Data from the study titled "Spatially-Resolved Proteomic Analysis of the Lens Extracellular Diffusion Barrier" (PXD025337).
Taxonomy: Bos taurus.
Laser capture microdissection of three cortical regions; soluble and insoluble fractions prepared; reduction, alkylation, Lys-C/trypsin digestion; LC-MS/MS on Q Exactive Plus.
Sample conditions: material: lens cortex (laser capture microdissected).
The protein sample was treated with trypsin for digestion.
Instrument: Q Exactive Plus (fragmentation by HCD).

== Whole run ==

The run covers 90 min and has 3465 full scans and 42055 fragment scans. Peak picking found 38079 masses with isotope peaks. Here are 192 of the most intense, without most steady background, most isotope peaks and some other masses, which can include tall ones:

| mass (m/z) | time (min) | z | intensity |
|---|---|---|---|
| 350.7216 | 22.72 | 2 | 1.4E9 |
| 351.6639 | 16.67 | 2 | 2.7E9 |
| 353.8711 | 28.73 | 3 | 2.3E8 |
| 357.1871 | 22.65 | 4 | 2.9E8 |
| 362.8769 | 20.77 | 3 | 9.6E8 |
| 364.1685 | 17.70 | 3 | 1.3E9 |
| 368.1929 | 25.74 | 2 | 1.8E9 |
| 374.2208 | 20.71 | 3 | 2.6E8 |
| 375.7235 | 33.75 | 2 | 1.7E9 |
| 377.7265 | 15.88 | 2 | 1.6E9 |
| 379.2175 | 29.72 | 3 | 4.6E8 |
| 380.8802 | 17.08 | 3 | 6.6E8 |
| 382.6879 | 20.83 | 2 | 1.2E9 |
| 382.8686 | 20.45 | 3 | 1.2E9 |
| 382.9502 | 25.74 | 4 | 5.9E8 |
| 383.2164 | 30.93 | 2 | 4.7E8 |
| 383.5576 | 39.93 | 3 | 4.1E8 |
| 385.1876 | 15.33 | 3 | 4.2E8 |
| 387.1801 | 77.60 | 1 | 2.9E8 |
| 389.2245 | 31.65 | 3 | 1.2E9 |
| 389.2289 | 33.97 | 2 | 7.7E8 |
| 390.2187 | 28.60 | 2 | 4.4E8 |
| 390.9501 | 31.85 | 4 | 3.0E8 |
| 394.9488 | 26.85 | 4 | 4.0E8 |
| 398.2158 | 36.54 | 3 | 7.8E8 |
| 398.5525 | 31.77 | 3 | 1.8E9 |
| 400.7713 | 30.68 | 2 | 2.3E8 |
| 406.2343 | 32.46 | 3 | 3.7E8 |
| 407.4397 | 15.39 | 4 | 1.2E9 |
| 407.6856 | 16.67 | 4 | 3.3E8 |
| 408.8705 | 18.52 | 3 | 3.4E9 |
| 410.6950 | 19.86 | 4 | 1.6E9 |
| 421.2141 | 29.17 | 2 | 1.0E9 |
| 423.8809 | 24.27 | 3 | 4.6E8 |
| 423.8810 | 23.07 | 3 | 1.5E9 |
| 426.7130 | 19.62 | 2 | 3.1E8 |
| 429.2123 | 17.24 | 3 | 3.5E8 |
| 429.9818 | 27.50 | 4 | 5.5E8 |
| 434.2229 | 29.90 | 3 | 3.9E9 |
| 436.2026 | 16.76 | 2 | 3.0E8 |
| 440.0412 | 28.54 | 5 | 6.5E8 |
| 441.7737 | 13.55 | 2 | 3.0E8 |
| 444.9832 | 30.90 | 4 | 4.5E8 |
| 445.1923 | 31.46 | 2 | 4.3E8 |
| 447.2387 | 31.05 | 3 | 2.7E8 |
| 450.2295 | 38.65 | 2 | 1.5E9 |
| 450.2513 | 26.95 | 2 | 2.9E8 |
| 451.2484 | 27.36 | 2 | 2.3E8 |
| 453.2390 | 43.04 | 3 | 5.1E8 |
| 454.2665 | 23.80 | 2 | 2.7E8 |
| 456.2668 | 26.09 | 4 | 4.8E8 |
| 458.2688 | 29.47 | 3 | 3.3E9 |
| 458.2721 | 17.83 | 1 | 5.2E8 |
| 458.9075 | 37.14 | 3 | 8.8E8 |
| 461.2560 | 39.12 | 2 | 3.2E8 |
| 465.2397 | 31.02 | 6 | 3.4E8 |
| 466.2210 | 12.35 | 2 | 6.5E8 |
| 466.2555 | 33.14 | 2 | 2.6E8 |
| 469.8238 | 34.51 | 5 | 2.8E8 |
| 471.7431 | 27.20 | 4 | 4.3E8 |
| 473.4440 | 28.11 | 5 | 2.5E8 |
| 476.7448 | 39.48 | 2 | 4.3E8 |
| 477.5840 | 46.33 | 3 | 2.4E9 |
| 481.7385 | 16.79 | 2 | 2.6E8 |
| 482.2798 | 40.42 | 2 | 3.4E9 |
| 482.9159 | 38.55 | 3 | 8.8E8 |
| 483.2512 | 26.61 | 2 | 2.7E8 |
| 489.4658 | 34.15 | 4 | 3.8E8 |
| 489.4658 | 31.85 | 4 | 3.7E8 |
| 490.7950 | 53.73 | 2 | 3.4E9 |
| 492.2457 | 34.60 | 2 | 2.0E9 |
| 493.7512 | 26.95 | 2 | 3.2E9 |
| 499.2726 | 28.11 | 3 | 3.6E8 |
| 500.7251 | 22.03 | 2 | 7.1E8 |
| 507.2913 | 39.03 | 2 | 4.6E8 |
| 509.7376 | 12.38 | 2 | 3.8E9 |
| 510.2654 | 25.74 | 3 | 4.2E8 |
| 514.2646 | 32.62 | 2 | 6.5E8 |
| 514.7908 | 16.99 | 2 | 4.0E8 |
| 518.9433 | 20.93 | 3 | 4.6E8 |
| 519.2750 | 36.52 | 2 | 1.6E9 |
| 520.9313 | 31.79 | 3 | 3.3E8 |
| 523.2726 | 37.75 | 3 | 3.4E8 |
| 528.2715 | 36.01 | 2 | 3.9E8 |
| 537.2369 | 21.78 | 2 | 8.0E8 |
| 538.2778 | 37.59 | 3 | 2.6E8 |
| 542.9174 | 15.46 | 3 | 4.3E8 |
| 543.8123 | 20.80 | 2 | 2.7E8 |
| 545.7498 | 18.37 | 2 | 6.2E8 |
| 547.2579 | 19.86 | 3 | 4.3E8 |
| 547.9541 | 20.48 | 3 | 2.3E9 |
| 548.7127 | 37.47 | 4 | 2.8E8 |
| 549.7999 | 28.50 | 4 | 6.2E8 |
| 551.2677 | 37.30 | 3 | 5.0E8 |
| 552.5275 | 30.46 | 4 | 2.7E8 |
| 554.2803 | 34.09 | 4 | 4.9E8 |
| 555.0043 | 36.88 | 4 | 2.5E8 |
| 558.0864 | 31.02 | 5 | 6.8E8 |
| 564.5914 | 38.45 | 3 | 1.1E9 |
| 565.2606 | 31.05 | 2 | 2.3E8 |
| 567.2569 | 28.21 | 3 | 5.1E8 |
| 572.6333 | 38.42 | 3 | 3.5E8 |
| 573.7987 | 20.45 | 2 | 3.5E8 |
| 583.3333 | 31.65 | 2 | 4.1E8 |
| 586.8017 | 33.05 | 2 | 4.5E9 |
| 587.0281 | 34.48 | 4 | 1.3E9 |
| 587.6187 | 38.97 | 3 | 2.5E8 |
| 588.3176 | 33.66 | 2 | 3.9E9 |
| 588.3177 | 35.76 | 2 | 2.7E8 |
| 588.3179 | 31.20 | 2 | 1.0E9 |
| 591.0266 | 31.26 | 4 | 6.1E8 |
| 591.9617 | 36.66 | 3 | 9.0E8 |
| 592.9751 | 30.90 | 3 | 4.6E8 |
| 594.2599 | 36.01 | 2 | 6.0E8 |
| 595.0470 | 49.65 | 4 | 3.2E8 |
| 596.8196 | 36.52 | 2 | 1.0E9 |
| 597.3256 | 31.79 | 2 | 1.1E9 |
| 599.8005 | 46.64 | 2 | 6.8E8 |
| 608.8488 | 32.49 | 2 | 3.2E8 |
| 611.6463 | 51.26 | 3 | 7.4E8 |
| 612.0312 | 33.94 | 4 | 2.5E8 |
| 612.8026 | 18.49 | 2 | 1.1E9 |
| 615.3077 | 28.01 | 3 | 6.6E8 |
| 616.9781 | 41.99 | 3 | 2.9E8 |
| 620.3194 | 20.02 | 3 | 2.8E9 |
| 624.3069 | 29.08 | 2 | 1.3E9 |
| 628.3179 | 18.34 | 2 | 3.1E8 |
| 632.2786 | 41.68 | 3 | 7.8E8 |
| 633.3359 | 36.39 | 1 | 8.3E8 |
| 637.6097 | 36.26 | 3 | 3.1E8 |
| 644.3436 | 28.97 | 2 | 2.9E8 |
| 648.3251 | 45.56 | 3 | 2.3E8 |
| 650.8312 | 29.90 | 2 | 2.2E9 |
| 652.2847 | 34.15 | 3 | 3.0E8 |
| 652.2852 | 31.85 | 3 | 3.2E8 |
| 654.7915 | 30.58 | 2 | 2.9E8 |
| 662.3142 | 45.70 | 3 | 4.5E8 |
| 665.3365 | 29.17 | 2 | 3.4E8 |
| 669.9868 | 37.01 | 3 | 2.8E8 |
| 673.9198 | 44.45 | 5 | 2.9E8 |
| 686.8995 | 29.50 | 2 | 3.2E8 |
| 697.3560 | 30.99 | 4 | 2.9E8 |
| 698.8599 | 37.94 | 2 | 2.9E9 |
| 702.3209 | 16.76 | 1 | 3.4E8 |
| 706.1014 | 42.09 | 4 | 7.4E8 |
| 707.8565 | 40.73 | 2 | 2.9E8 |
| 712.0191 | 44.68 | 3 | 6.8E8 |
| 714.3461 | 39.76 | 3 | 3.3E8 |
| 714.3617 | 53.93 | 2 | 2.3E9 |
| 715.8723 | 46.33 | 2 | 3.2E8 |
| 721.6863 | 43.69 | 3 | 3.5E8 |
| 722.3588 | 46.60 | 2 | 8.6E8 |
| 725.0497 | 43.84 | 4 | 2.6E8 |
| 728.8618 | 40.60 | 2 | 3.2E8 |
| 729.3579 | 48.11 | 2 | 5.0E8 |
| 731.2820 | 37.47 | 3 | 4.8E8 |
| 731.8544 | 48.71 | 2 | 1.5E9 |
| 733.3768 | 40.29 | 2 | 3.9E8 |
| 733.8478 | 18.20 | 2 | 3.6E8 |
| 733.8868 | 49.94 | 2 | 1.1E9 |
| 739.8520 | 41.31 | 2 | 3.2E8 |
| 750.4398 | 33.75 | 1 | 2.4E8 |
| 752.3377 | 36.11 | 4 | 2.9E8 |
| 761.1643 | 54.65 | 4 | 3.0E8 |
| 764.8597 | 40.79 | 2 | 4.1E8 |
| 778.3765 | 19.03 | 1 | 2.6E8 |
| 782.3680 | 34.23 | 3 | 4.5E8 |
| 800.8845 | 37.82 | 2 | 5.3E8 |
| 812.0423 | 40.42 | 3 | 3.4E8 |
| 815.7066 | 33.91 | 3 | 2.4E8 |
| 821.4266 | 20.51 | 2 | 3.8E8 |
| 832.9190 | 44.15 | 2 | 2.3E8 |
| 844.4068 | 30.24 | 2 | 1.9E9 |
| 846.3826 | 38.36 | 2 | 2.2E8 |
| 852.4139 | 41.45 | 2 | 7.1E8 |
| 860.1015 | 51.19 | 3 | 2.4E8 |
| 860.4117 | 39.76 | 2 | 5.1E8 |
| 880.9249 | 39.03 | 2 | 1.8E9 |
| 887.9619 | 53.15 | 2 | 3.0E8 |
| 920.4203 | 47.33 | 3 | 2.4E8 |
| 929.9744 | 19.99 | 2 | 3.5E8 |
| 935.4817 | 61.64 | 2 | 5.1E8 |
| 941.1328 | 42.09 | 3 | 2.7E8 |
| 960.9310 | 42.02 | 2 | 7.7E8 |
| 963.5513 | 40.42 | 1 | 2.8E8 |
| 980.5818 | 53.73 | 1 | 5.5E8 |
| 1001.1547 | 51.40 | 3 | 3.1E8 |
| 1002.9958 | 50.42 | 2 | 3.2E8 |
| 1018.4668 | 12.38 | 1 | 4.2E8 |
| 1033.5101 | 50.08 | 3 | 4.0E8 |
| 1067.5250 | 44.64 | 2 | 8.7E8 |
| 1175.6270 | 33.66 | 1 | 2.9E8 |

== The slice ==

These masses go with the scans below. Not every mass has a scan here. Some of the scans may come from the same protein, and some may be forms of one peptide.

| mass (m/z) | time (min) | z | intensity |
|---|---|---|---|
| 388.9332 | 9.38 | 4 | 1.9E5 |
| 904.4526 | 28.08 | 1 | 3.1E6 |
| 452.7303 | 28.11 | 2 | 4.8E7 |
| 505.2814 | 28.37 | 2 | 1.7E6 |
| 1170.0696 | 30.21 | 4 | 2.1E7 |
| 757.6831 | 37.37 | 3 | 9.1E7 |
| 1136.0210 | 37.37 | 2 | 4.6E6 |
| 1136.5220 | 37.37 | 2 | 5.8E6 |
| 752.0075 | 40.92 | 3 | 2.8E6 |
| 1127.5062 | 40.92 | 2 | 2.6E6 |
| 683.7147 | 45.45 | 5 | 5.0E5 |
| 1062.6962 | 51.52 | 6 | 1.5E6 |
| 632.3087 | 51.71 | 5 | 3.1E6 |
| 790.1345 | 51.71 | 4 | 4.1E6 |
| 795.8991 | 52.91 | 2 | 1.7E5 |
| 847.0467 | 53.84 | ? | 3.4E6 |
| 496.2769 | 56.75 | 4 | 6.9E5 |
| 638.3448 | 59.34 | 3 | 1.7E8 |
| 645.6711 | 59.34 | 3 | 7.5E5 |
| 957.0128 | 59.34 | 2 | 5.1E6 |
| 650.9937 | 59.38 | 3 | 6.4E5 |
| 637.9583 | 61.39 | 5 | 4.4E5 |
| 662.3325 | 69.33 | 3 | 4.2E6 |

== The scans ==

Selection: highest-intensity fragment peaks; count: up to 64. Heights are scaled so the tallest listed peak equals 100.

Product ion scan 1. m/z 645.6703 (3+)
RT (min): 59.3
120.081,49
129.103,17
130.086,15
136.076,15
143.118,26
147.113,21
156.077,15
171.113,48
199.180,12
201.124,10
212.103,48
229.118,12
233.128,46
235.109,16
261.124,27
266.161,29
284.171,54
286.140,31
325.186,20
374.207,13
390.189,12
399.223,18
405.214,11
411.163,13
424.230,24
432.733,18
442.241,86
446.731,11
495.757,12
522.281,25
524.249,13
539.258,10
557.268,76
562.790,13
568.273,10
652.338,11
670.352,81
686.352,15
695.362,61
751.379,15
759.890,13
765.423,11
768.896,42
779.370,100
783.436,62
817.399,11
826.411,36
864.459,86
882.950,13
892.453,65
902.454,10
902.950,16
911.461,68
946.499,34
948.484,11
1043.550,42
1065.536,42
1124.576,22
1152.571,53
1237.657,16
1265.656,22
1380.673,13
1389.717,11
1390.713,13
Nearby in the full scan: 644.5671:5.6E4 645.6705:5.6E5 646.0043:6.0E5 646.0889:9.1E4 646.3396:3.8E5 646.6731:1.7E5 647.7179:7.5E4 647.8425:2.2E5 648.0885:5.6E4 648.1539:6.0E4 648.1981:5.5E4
Assigned peaks: no ion series assigned
Possible identities: none found

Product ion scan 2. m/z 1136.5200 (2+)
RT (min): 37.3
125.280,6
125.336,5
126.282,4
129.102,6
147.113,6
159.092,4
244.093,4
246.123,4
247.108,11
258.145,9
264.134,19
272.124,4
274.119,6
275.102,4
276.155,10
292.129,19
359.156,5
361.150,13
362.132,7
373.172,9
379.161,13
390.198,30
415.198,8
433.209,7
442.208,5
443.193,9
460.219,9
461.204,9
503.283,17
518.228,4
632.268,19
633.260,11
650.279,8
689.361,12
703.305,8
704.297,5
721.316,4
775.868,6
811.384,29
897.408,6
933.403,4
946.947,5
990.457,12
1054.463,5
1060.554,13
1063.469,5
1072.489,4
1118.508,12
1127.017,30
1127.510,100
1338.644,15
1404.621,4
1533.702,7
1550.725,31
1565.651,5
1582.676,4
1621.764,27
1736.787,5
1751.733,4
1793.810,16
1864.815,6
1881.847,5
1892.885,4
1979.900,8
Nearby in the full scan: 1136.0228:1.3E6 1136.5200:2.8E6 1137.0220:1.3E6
Assigned peaks: y(1)-H2O at 129.102 | y(1) at 147.113 | immonium W at 159.092 | NE internal at 244.093 | y(2)-H2O at 258.145 | a(2) at 264.134 | VGD internal at 272.124 | b(2)-H2O at 274.119 | b(2)-NH3 at 275.102 | y(2) at 276.155 | b(2) at 292.129 | SVGD internal at 359.156 | b(3)-H2O at 361.150 | b(3)-NH3 at 362.132 | y(3)-NH3 at 373.172 | b(3) at 379.161 | y(3) at 390.198 | b(4)-H2O at 460.219 | b(4)-NH3 at 461.204 | y(4) at 503.283 | b(5)-NH3 at 518.228 | b(6)-H2O at 632.268 | b(6) at 650.279 | y(5) at 689.361 | b(7)-H2O at 703.305 | b(7) at 721.316 | y(12)++ at 775.868 | y(13)++ at 811.384 | y(15)++ at 897.408 | b(9) at 933.403 | y(16)++ at 946.947 | y(17)++ at 990.457 | b(18)-NH3++ at 1054.463 | y(8) at 1060.554 | y(18)-NH3++ at 1063.469 | parent-H2O++ at 1127.017 | parent-NH3++ at 1127.510 | y(10) at 1338.644 | y(12)-NH3 at 1533.702 | y(12) at 1550.725 | b(14)-NH3 at 1565.651 | b(14) at 1582.676 | y(13) at 1621.764 | y(14) at 1736.787 | b(15)-NH3 at 1751.733 | y(15) at 1793.810 | b(16)-NH3 at 1864.815 | b(16) at 1881.847 | y(16) at 1892.885 | y(17) at 1979.900
Possible identities: {"QYSVGDAPDYDRSQWLNEK as its M+1 isotope": "90%"}

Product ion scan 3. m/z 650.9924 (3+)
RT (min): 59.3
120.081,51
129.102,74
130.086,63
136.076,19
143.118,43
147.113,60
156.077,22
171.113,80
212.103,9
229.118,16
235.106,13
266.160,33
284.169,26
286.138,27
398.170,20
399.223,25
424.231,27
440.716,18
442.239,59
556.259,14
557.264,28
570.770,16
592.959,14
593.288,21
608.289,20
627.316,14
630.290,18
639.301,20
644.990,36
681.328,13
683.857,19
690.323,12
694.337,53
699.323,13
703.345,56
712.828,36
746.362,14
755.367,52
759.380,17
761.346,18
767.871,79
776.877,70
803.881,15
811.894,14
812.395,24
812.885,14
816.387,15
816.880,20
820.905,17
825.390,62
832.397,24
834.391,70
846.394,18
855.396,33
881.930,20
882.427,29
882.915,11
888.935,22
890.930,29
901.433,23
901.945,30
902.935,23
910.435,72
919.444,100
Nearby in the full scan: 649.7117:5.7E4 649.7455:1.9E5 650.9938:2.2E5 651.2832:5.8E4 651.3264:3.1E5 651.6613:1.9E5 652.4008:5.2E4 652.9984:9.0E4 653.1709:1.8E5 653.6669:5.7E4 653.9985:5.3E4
Assigned peaks: no ion series assigned
Possible identities: no peptide assigned

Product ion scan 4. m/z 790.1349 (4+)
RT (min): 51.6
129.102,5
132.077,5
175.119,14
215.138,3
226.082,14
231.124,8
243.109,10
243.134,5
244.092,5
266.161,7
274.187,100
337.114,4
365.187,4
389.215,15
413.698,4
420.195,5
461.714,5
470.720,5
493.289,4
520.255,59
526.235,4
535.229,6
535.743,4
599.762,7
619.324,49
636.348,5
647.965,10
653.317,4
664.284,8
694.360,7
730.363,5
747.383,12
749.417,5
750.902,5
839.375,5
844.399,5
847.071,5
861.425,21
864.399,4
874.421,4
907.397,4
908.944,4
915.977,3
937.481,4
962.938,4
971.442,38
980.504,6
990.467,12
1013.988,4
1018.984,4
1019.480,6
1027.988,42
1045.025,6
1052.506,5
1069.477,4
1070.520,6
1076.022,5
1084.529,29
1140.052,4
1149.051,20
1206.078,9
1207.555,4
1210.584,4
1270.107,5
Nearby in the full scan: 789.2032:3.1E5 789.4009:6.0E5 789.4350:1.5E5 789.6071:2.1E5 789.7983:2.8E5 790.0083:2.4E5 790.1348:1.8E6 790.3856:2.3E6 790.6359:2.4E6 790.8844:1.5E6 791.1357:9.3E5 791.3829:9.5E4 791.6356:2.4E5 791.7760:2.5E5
Assigned peaks: y(1) at 175.119 | LE-CO internal at 215.138 | EN-H2O internal at 226.082 | NQ internal at 243.109 | LE internal at 243.134 | EN internal at 244.092 | b(2) at 266.161 | y(2) at 274.187 | y(6)-H2O++ at 365.187 | y(3) at 389.215 | b(7)++ at 420.195 | b(8)-H2O++ at 461.714 | b(8)++ at 470.720 | b(4) at 493.289 | y(4) at 520.255 | b(9)-H2O++ at 526.235 | b(10)++ at 599.762 | y(5) at 619.324 | b(16)+++ at 647.965 | b(5) at 653.317 | b(11)++ at 664.284 | y(6)-NH3 at 730.363 | y(6) at 747.383 | y(7)-NH3 at 844.399 | b(21)+++ at 847.071 | y(7) at 861.425 | b(14)++ at 864.399 | y(15)++ at 915.977 | b(16)-NH3++ at 962.938 | b(16)++ at 971.442 | y(16)++ at 980.504 | y(8) at 990.467 | b(17)-H2O++ at 1018.984 | b(17)-NH3++ at 1019.480 | b(17)++ at 1027.988 | y(17)++ at 1045.025 | b(9) at 1069.477 | b(18)-NH3++ at 1076.022 | b(18)++ at 1084.529 | b(19)-H2O++ at 1140.052 | b(19)++ at 1149.051 | b(20)++ at 1206.078 | b(21)++ at 1270.107
Possible identities: {"KHNLC[Carbamidomethyl]GETEEEMIRVDILENQVMDVR": "99%"}

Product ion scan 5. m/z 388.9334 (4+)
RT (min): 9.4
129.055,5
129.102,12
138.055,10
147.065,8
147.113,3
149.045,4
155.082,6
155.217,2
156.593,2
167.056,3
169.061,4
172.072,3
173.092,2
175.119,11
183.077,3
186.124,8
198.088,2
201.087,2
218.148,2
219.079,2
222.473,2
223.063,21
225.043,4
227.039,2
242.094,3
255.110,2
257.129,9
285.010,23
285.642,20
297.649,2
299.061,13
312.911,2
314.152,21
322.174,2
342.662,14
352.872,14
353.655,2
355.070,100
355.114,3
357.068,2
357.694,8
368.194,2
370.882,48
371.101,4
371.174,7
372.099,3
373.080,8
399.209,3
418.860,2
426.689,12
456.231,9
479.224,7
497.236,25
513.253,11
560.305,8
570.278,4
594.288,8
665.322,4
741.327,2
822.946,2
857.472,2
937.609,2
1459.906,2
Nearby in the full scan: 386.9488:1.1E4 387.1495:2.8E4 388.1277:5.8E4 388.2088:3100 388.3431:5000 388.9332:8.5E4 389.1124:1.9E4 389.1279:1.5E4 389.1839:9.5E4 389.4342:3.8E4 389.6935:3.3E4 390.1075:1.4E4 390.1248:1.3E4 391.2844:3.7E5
Assigned peaks: y(2)++ at 156.593 | GGG internal at 172.072 | a(2) at 173.092 | y(1) at 175.119 | b(2)-H2O at 183.077 | b(2) at 201.087 | y(5)++ at 257.129 | y(6)++ at 285.642 | b(6)-H2O++ at 297.649 | y(7)++ at 314.152 | y(8)++ at 342.662 | b(4)-H2O at 368.194 | y(9)++ at 371.174 | y(3) at 399.209 | b(9)-NH3++ at 426.689 | y(4) at 456.231 | b(5)-H2O at 497.236 | y(5) at 513.253 | y(6) at 570.278 | b(6)-H2O at 594.288 | b(7)-H2O at 665.322
Possible identities: {"EAGKEPAEGGGGGGSHR": "99%"}

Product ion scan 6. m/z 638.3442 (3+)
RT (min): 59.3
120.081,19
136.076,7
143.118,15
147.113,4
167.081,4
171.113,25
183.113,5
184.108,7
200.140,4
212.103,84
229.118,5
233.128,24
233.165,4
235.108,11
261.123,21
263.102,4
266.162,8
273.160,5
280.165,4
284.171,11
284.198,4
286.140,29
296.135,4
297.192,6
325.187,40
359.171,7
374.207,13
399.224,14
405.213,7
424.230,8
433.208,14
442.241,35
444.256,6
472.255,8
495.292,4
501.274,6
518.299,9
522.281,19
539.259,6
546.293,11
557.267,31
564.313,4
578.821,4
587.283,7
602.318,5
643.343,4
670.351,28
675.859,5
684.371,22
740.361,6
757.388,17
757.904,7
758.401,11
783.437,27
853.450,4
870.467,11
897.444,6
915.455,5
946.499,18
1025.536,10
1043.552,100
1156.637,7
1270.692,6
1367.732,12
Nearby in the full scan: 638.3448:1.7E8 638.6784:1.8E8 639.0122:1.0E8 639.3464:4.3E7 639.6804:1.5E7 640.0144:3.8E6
Assigned peaks: immonium F at 120.081 | immonium Y at 136.076 | a(2) at 143.118 | y(1) at 147.113 | b(2) at 171.113 | y(3)-H2O++ at 184.108 | PN internal at 212.103 | LD internal at 229.118 | PY-CO internal at 233.128 | DF-CO internal at 235.108 | PY internal at 261.123 | DF internal at 263.102 | y(2)-H2O at 266.162 | y(2) at 284.171 | b(3) at 284.198 | GLD internal at 286.140 | GTH internal at 296.135 | PNL internal at 325.187 | FPN internal at 359.171 | LPY internal at 374.207 | b(4) at 399.224 | y(4)-H2O at 424.230 | GLDF internal at 433.208 | y(4) at 442.241 | FPNL internal at 472.255 | a(5) at 518.299 | y(9)++ at 522.281 | y(5)-H2O at 539.259 | b(5) at 546.293 | y(5) at 557.267 | y(10)++ at 578.821 | PYLID internal at 602.318 | b(6) at 643.343 | y(6) at 670.351 | y(12)-NH3++ at 675.859 | y(12)++ at 684.371 | b(7)-NH3 at 740.361 | b(7) at 757.388 | y(13)++ at 757.904 | y(13)++ isotope at 758.401 | y(7) at 783.437 | b(8)-NH3 at 853.450 | b(8) at 870.467 | y(8) at 946.499 | y(9)-H2O at 1025.536 | y(9) at 1043.552 | y(10) at 1156.637 | y(12) at 1367.732
Possible identities: {"LGLDFPNLPYLIDGTHK": "99%"}

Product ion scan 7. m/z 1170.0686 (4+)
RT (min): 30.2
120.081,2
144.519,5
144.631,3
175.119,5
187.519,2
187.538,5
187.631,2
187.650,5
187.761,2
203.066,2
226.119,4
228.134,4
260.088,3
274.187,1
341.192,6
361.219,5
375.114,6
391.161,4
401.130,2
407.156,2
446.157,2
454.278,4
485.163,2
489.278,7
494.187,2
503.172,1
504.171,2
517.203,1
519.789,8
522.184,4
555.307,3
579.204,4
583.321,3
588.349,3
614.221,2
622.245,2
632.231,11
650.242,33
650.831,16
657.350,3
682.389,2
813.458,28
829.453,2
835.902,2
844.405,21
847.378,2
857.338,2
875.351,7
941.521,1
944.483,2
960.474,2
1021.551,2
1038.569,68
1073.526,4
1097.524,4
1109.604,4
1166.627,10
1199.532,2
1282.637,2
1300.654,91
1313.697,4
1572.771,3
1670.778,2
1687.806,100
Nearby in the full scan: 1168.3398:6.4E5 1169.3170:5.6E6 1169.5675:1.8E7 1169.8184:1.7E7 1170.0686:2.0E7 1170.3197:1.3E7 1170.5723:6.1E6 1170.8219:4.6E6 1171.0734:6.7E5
Assigned peaks: no ion series assigned
Possible identities: no peptide assigned

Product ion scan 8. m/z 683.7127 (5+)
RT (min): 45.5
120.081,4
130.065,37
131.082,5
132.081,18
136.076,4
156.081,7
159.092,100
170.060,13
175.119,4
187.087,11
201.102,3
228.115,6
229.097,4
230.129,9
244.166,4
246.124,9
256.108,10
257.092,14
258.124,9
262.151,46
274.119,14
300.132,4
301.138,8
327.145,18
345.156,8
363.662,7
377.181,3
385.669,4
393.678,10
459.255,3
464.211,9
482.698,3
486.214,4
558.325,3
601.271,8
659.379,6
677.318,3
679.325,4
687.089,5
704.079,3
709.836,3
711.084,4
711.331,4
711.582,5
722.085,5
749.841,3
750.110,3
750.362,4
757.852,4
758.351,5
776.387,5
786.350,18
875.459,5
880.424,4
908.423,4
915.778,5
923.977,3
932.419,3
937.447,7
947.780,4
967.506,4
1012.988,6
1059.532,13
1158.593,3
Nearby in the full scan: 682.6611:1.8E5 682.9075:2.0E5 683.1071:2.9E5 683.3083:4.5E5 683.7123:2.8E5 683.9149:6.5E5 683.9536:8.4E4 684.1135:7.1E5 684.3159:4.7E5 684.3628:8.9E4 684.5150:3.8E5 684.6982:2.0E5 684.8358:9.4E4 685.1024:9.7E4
Assigned peaks: no ion series assigned
Possible identities: unassigned

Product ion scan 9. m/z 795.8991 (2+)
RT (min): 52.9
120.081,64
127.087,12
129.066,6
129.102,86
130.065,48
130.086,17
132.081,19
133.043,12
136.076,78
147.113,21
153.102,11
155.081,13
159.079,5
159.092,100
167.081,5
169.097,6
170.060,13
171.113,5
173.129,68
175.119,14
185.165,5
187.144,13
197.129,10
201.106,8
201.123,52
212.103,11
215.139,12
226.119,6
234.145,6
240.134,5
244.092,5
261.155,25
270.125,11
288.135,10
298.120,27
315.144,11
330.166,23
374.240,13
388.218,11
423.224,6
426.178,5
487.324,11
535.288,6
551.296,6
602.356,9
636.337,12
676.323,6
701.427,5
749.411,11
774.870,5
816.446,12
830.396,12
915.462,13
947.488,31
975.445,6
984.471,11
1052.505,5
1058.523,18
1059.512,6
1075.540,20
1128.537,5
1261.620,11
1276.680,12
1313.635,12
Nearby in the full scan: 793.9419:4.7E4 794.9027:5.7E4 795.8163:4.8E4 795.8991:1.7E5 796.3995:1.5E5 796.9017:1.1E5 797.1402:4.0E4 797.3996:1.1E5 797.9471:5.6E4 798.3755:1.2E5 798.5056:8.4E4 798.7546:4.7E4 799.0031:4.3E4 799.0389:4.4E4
Assigned peaks: y(1)-H2O at 129.102 | y(1)-NH3 at 130.086 | y(1) at 147.113 | immonium W at 159.092 | a(2) at 173.129 | b(2) at 201.123 | y(2) at 261.155 | b(3) at 330.166 | y(3) at 374.240 | y(4) at 487.324 | y(5) at 602.356 | y(6) at 701.427 | y(7) at 816.446 | y(8) at 947.488 | y(9)-NH3 at 1058.523 | y(9) at 1075.540 | y(10) at 1261.620
Possible identities: {"SLEWQMDVDLLNK": "99%"}

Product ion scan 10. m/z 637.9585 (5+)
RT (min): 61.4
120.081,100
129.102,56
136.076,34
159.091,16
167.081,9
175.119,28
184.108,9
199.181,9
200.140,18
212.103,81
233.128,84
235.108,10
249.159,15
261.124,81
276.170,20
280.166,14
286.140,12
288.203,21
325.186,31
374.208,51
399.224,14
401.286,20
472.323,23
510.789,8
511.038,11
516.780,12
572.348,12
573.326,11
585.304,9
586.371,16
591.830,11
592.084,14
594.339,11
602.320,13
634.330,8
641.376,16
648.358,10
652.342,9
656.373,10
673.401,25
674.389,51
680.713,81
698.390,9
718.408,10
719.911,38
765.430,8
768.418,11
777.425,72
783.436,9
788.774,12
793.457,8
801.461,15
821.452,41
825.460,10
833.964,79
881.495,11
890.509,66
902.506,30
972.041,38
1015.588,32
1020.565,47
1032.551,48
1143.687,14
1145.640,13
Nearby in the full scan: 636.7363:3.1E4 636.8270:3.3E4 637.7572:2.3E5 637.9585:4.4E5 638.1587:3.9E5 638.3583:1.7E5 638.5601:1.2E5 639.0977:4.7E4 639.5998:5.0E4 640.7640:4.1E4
Assigned peaks: immonium F at 120.081 | immonium Y at 136.076 | y(1) at 175.119 | PN-CO internal at 184.108 | PN internal at 212.103 | PY-CO internal at 233.128 | PY internal at 261.124 | b(2) at 276.170 | GLD internal at 286.140 | y(2) at 288.203 | PNL internal at 325.186 | LPY internal at 374.208 | LGLD internal at 399.224 | y(3) at 401.286 | y(4) at 472.323 | b(9)++ at 516.780 | y(10)++ at 572.348 | b(10)++ at 573.326 | PNLPY internal at 585.304 | y(5) at 586.371 | PYLID internal at 602.320 | y(17)+++ at 648.358 | b(6)-H2O at 656.373 | y(6) at 673.401 | b(6) at 674.389 | y(18)+++ at 680.713 | PNLPYL internal at 698.390 | y(19)+++ at 718.408 | y(13)++ at 719.911 | y(14)-H2O++ at 768.418 | y(14)++ at 777.425 | y(21)+++ at 788.774 | a(7) at 793.457 | y(7) at 801.461 | b(7) at 821.452 | y(15)-NH3++ at 825.460 | y(15)++ at 833.964 | y(16)-H2O++ at 881.495 | y(16)++ at 890.509 | y(8) at 902.506 | y(17)++ at 972.041 | y(9) at 1015.588 | y(18)++ at 1020.565 | b(9) at 1032.551 | y(10) at 1143.687 | b(10) at 1145.640
Possible identities: {"FKLGLDFPNLPYLIDGTHKLTQSNAILR as its M+1 isotope": "99%"}

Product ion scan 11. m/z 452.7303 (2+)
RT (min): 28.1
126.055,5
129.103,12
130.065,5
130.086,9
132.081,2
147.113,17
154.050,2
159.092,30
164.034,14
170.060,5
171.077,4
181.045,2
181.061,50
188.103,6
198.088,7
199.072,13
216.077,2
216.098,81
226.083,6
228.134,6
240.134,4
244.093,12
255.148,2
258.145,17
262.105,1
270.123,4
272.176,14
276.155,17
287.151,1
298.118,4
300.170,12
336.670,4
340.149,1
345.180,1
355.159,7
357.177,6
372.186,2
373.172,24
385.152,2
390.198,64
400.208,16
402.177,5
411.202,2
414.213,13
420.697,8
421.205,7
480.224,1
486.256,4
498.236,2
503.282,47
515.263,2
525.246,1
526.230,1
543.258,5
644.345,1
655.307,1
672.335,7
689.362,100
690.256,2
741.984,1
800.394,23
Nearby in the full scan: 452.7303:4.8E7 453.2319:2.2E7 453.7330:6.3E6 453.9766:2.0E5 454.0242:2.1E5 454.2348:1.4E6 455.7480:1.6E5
Assigned peaks: y(1)-H2O at 129.103 | y(1)-NH3 at 130.086 | y(1) at 147.113 | immonium W at 159.092 | a(2) at 188.103 | b(2)-H2O at 198.088 | b(2)-NH3 at 199.072 | b(2) at 216.098 | NE-H2O internal at 226.083 | LN internal at 228.134 | NE internal at 244.093 | y(2)-H2O at 258.145 | WL-CO internal at 272.176 | y(2) at 276.155 | WL internal at 300.170 | y(5)-NH3++ at 336.670 | LNE internal at 357.177 | y(3)-H2O at 372.186 | y(3)-NH3 at 373.172 | b(3)-NH3 at 385.152 | y(3) at 390.198 | y(6)-H2O++ at 400.208 | b(3) at 402.177 | WLN internal at 414.213 | y(4)-NH3 at 486.256 | b(4)-NH3 at 498.236 | y(4) at 503.282 | b(4) at 515.263 | WLNE internal at 543.258 | y(5)-NH3 at 672.335 | y(5) at 689.362 | y(6)-NH3 at 800.394
Possible identities: {"SQWLNEK": "99%"}

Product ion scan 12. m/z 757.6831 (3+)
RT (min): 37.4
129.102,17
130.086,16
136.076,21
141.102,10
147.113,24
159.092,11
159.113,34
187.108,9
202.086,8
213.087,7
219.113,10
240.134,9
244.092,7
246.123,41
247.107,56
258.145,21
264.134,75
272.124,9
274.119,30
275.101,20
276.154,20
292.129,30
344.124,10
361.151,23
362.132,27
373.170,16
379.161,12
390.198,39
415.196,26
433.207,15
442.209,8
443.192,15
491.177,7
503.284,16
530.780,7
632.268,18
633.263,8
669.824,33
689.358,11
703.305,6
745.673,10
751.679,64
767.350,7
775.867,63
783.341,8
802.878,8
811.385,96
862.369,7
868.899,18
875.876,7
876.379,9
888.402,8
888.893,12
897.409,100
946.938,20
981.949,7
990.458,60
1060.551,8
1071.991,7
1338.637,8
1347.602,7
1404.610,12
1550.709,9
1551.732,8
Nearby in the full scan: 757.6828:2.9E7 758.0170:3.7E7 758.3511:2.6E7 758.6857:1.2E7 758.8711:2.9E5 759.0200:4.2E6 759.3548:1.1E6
Against scan 11, the neutral mass is about 1366.58 Da heavier. Shared peaks include scan 11's y(1), y(2), y(3), y(4) and y(5).
Assigned peaks: y(1)-H2O at 129.102 | y(1)-NH3 at 130.086 | immonium Y at 136.076 | y(1) at 147.113 | immonium W at 159.092 | SV-CO internal at 159.113 | SV internal at 187.108 | PD internal at 213.087 | NE internal at 244.092 | y(2)-H2O at 258.145 | a(2) at 264.134 | VGD internal at 272.124 | b(2)-H2O at 274.119 | b(2)-NH3 at 275.101 | y(2) at 276.154 | b(2) at 292.129 | b(3)-H2O at 361.151 | b(3)-NH3 at 362.132 | y(3)-NH3 at 373.170 | b(3) at 379.161 | y(3) at 390.198 | PDYD internal at 491.177 | y(4) at 503.284 | y(8)++ at 530.780 | b(6)-H2O at 632.268 | y(10)++ at 669.824 | y(5) at 689.358 | b(7)-H2O at 703.305 | parent-H2O+++ at 751.679 | y(12)-NH3++ at 767.350 | y(12)++ at 775.867 | y(13)-NH3++ at 802.878 | y(13)++ at 811.385 | y(14)++ at 868.899 | b(15)-H2O++ at 875.876 | b(15)-H2O++ isotope at 876.379 | y(15)-H2O++ at 888.402 | y(15)-NH3++ at 888.893 | y(15)++ at 897.409 | y(16)++ at 946.938 | y(17)-NH3++ at 981.949 | y(17)++ at 990.458 | y(8) at 1060.551 | y(18)++ at 1071.991 | y(10) at 1338.637 | y(12) at 1550.709
Possible identities: {"QYSVGDAPDYDRSQWLNEK": "99%"}

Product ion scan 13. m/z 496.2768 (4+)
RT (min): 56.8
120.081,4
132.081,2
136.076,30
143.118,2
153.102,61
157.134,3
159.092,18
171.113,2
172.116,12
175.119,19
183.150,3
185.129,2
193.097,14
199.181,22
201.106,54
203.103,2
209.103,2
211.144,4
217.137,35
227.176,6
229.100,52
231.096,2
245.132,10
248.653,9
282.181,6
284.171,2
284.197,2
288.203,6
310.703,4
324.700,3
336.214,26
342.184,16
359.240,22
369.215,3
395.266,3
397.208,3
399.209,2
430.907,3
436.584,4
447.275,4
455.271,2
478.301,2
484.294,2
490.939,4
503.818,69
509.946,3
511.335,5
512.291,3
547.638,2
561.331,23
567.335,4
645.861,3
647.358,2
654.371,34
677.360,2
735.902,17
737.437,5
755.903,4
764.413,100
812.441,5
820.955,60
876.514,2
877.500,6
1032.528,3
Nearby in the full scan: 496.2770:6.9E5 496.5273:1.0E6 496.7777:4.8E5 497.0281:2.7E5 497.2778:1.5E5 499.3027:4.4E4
Assigned peaks: immonium Y at 136.076 | LG-CO internal at 143.118 | LA-CO internal at 157.134 | immonium W at 159.092 | LG internal at 171.113 | y(1) at 175.119 | LA internal at 185.129 | IL-CO internal at 199.181 | a(2) at 201.106 | AH internal at 209.103 | MI-CO internal at 217.137 | IL internal at 227.176 | b(2) at 229.100 | MI internal at 245.132 | y(4)++ at 248.653 | y(5)++ at 284.171 | ILG internal at 284.197 | y(2) at 288.203 | y(9)+++ at 336.214 | b(3) at 342.184 | y(3) at 359.240 | y(11)+++ at 436.584 | y(8)++ at 447.275 | b(4) at 455.271 | a(5) at 484.294 | y(12)+++ at 490.939 | y(9)++ at 503.818 | y(13)+++ at 509.946 | b(5) at 512.291 | y(14)+++ at 547.638 | y(10)++ at 561.331 | y(5) at 567.335 | y(11)-NH3++ at 645.861 | y(11)++ at 654.371 | y(12)++ at 735.902 | y(7) at 737.437 | y(13)-NH3++ at 755.903 | y(13)++ at 764.413 | y(14)++ at 820.955 | y(8)-NH3 at 876.514 | y(15)++ at 877.500
Possible identities: {"PMILGYWDIRGLAHAIR": "99%"}

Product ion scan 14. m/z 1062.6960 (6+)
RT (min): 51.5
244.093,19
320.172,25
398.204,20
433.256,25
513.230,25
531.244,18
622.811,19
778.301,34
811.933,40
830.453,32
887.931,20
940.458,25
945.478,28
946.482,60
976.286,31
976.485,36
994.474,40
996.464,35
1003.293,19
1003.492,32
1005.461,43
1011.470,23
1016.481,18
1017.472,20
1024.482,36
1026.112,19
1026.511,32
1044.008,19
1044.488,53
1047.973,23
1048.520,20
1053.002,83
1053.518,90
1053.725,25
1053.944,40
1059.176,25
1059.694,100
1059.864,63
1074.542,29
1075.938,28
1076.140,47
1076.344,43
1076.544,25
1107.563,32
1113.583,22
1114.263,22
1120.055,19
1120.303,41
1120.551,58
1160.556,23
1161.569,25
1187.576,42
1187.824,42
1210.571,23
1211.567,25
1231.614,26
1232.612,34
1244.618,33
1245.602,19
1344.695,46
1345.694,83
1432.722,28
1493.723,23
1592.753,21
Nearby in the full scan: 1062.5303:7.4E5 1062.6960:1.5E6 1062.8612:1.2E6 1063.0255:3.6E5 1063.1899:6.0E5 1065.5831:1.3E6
Assigned peaks: no ion series assigned
Possible identities: unassigned

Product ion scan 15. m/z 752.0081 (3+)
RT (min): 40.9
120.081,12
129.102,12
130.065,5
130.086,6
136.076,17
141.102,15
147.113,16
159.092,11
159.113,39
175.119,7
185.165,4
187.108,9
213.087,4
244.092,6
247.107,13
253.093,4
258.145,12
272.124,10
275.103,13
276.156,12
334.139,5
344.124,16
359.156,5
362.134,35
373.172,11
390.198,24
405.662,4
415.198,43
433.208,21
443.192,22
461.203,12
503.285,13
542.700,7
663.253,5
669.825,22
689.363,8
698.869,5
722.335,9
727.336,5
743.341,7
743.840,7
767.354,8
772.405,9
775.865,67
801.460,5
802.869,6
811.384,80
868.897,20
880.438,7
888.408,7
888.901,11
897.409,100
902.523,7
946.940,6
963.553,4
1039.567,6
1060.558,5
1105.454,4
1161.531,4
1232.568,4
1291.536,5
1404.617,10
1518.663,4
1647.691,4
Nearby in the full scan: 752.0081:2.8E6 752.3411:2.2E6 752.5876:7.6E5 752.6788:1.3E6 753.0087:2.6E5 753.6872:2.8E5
Relative to scan 12, this peptide measures about 17.03 Da lighter. The peaks in common include that scan's y(5), y(8), y(10)++, y(12)++, y(13)++, y(14)++, y(15)++ and y(16)++. Moved by the same mass: that scan's b(2) to 275.103, b(3) to 362.134.
Assigned peaks: y(1)-H2O at 129.102 | y(1)-NH3 at 130.086 | immonium Y at 136.076 | y(1) at 147.113 | immonium W at 159.092 | SV-CO internal at 159.113 | SV internal at 187.108 | PD internal at 213.087 | NE internal at 244.092 | a(2) at 247.107 | y(2)-H2O at 258.145 | VGD internal at 272.124 | b(2) at 275.103 | y(2) at 276.156 | a(3) at 334.139 | b(3)-H2O at 344.124 | SVGD internal at 359.156 | b(3) at 362.134 | y(3)-NH3 at 373.172 | y(3) at 390.198 | a(4) at 433.208 | b(4)-H2O at 443.192 | b(4) at 461.203 | y(4) at 503.285 | y(10)++ at 669.825 | y(5) at 689.363 | y(11)++ at 727.336 | y(12)-NH3++ at 767.354 | y(12)++ at 775.865 | y(13)-NH3++ at 802.869 | y(13)++ at 811.384 | y(14)++ at 868.897 | y(15)-H2O++ at 888.408 | y(15)-NH3++ at 888.901 | y(15)++ at 897.409 | y(16)++ at 946.940 | y(8) at 1060.558
Possible identities: {"[Gln->pyro-Glu]-QYSVGDAPDYDRSQWLNEK": "99%"}

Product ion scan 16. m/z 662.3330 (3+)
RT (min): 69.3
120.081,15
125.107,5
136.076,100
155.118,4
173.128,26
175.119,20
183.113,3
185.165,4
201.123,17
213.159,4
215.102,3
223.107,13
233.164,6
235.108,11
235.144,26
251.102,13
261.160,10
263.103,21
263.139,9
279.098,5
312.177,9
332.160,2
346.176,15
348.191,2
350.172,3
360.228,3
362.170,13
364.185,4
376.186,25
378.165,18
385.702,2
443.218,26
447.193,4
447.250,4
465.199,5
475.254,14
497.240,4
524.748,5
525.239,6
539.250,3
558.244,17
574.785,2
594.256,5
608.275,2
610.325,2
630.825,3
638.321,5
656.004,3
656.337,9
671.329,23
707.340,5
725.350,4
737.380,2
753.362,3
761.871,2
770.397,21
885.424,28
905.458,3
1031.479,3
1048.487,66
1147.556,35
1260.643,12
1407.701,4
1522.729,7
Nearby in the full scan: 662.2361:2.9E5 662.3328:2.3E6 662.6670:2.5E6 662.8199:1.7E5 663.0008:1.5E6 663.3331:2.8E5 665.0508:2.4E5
Assigned peaks: immonium F at 120.081 | immonium Y at 136.076 | a(2) at 173.128 | y(1) at 175.119 | b(2)-H2O at 183.113 | LV-CO internal at 185.165 | b(2) at 201.123 | LV internal at 213.159 | VD internal at 215.102 | SY-CO internal at 223.107 | FL-CO internal at 233.164 | DF-CO internal at 235.108 | YV-CO internal at 235.144 | SY internal at 251.102 | FL internal at 261.160 | DF internal at 263.103 | YV internal at 263.139 | YD internal at 279.098 | y(2) at 312.177 | SYV-H2O internal at 332.160 | b(3)-H2O at 346.176 | SYV internal at 350.172 | FLV internal at 360.228 | VDF internal at 362.170 | b(3) at 364.185 | DFL internal at 376.186 | YVD internal at 378.165 | y(6)++ at 385.702 | y(3) at 443.218 | SYVD internal at 465.199 | VDFL internal at 475.254 | y(8)++ at 524.748 | y(4) at 558.244 | y(10)++ at 630.825 | y(5) at 671.329 | b(6)-H2O at 707.340 | b(6) at 725.350 | y(12)++ at 761.871 | y(6) at 770.397 | y(7) at 885.424 | y(8) at 1048.487 | y(9) at 1147.556 | y(10) at 1260.643 | y(11) at 1407.701 | y(12) at 1522.729
Possible identities: {"LSYVDFLVYDVLDMHR": "99%"}

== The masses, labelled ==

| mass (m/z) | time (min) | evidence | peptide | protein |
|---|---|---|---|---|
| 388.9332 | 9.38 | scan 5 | EAGKEPAEGGGGGGSHR | VAT1L |
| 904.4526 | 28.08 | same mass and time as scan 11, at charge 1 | SQWLNEK | GSTM1 |
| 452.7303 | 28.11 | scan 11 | SQWLNEK | GSTM1 |
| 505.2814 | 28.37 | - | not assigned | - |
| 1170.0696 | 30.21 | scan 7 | not assigned | - |
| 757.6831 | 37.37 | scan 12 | QYSVGDAPDYDRSQWLNEK | GSTM1 |
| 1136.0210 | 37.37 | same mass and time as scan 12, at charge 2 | QYSVGDAPDYDRSQWLNEK | GSTM1 |
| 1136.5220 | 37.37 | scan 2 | QYSVGDAPDYDRSQWLNEK as its M+1 isotope | GSTM1 |
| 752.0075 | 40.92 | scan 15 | [Gln->pyro-Glu]-QYSVGDAPDYDRSQWLNEK | GSTM1 |
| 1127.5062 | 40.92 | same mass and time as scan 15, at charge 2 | [Gln->pyro-Glu]-QYSVGDAPDYDRSQWLNEK | GSTM1 |
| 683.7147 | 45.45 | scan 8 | not assigned | - |
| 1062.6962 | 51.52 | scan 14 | not assigned | - |
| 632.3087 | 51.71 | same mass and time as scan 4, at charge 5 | KHNLC[Carbamidomethyl]GETEEEMIRVDILENQVMDVR | GSTM1 |
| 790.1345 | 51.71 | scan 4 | KHNLC[Carbamidomethyl]GETEEEMIRVDILENQVMDVR | GSTM1 |
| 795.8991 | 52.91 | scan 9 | SLEWQMDVDLLNK | PSMD6 |
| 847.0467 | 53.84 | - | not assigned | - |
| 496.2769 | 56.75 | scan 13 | PMILGYWDIRGLAHAIR | GSTM1 |
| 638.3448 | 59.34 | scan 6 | LGLDFPNLPYLIDGTHK | GSTM1 |
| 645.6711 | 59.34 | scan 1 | not assigned | - |
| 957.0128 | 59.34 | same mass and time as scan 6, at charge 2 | LGLDFPNLPYLIDGTHK | GSTM1 |
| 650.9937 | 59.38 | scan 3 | not assigned | - |
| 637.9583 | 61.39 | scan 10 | FKLGLDFPNLPYLIDGTHKLTQSNAILR as its M+1 isotope | GSTM1 |
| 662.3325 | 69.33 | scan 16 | LSYVDFLVYDVLDMHR | a variant or close relative of GSTM1 |

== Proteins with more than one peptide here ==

- Scans 2, 4, 6, 10, 11, 12, 13, 15 and 16: 7 peptides of Glutathione S-transferase Mu 1 (GSTM1, Q9N0V4) or of its close relatives.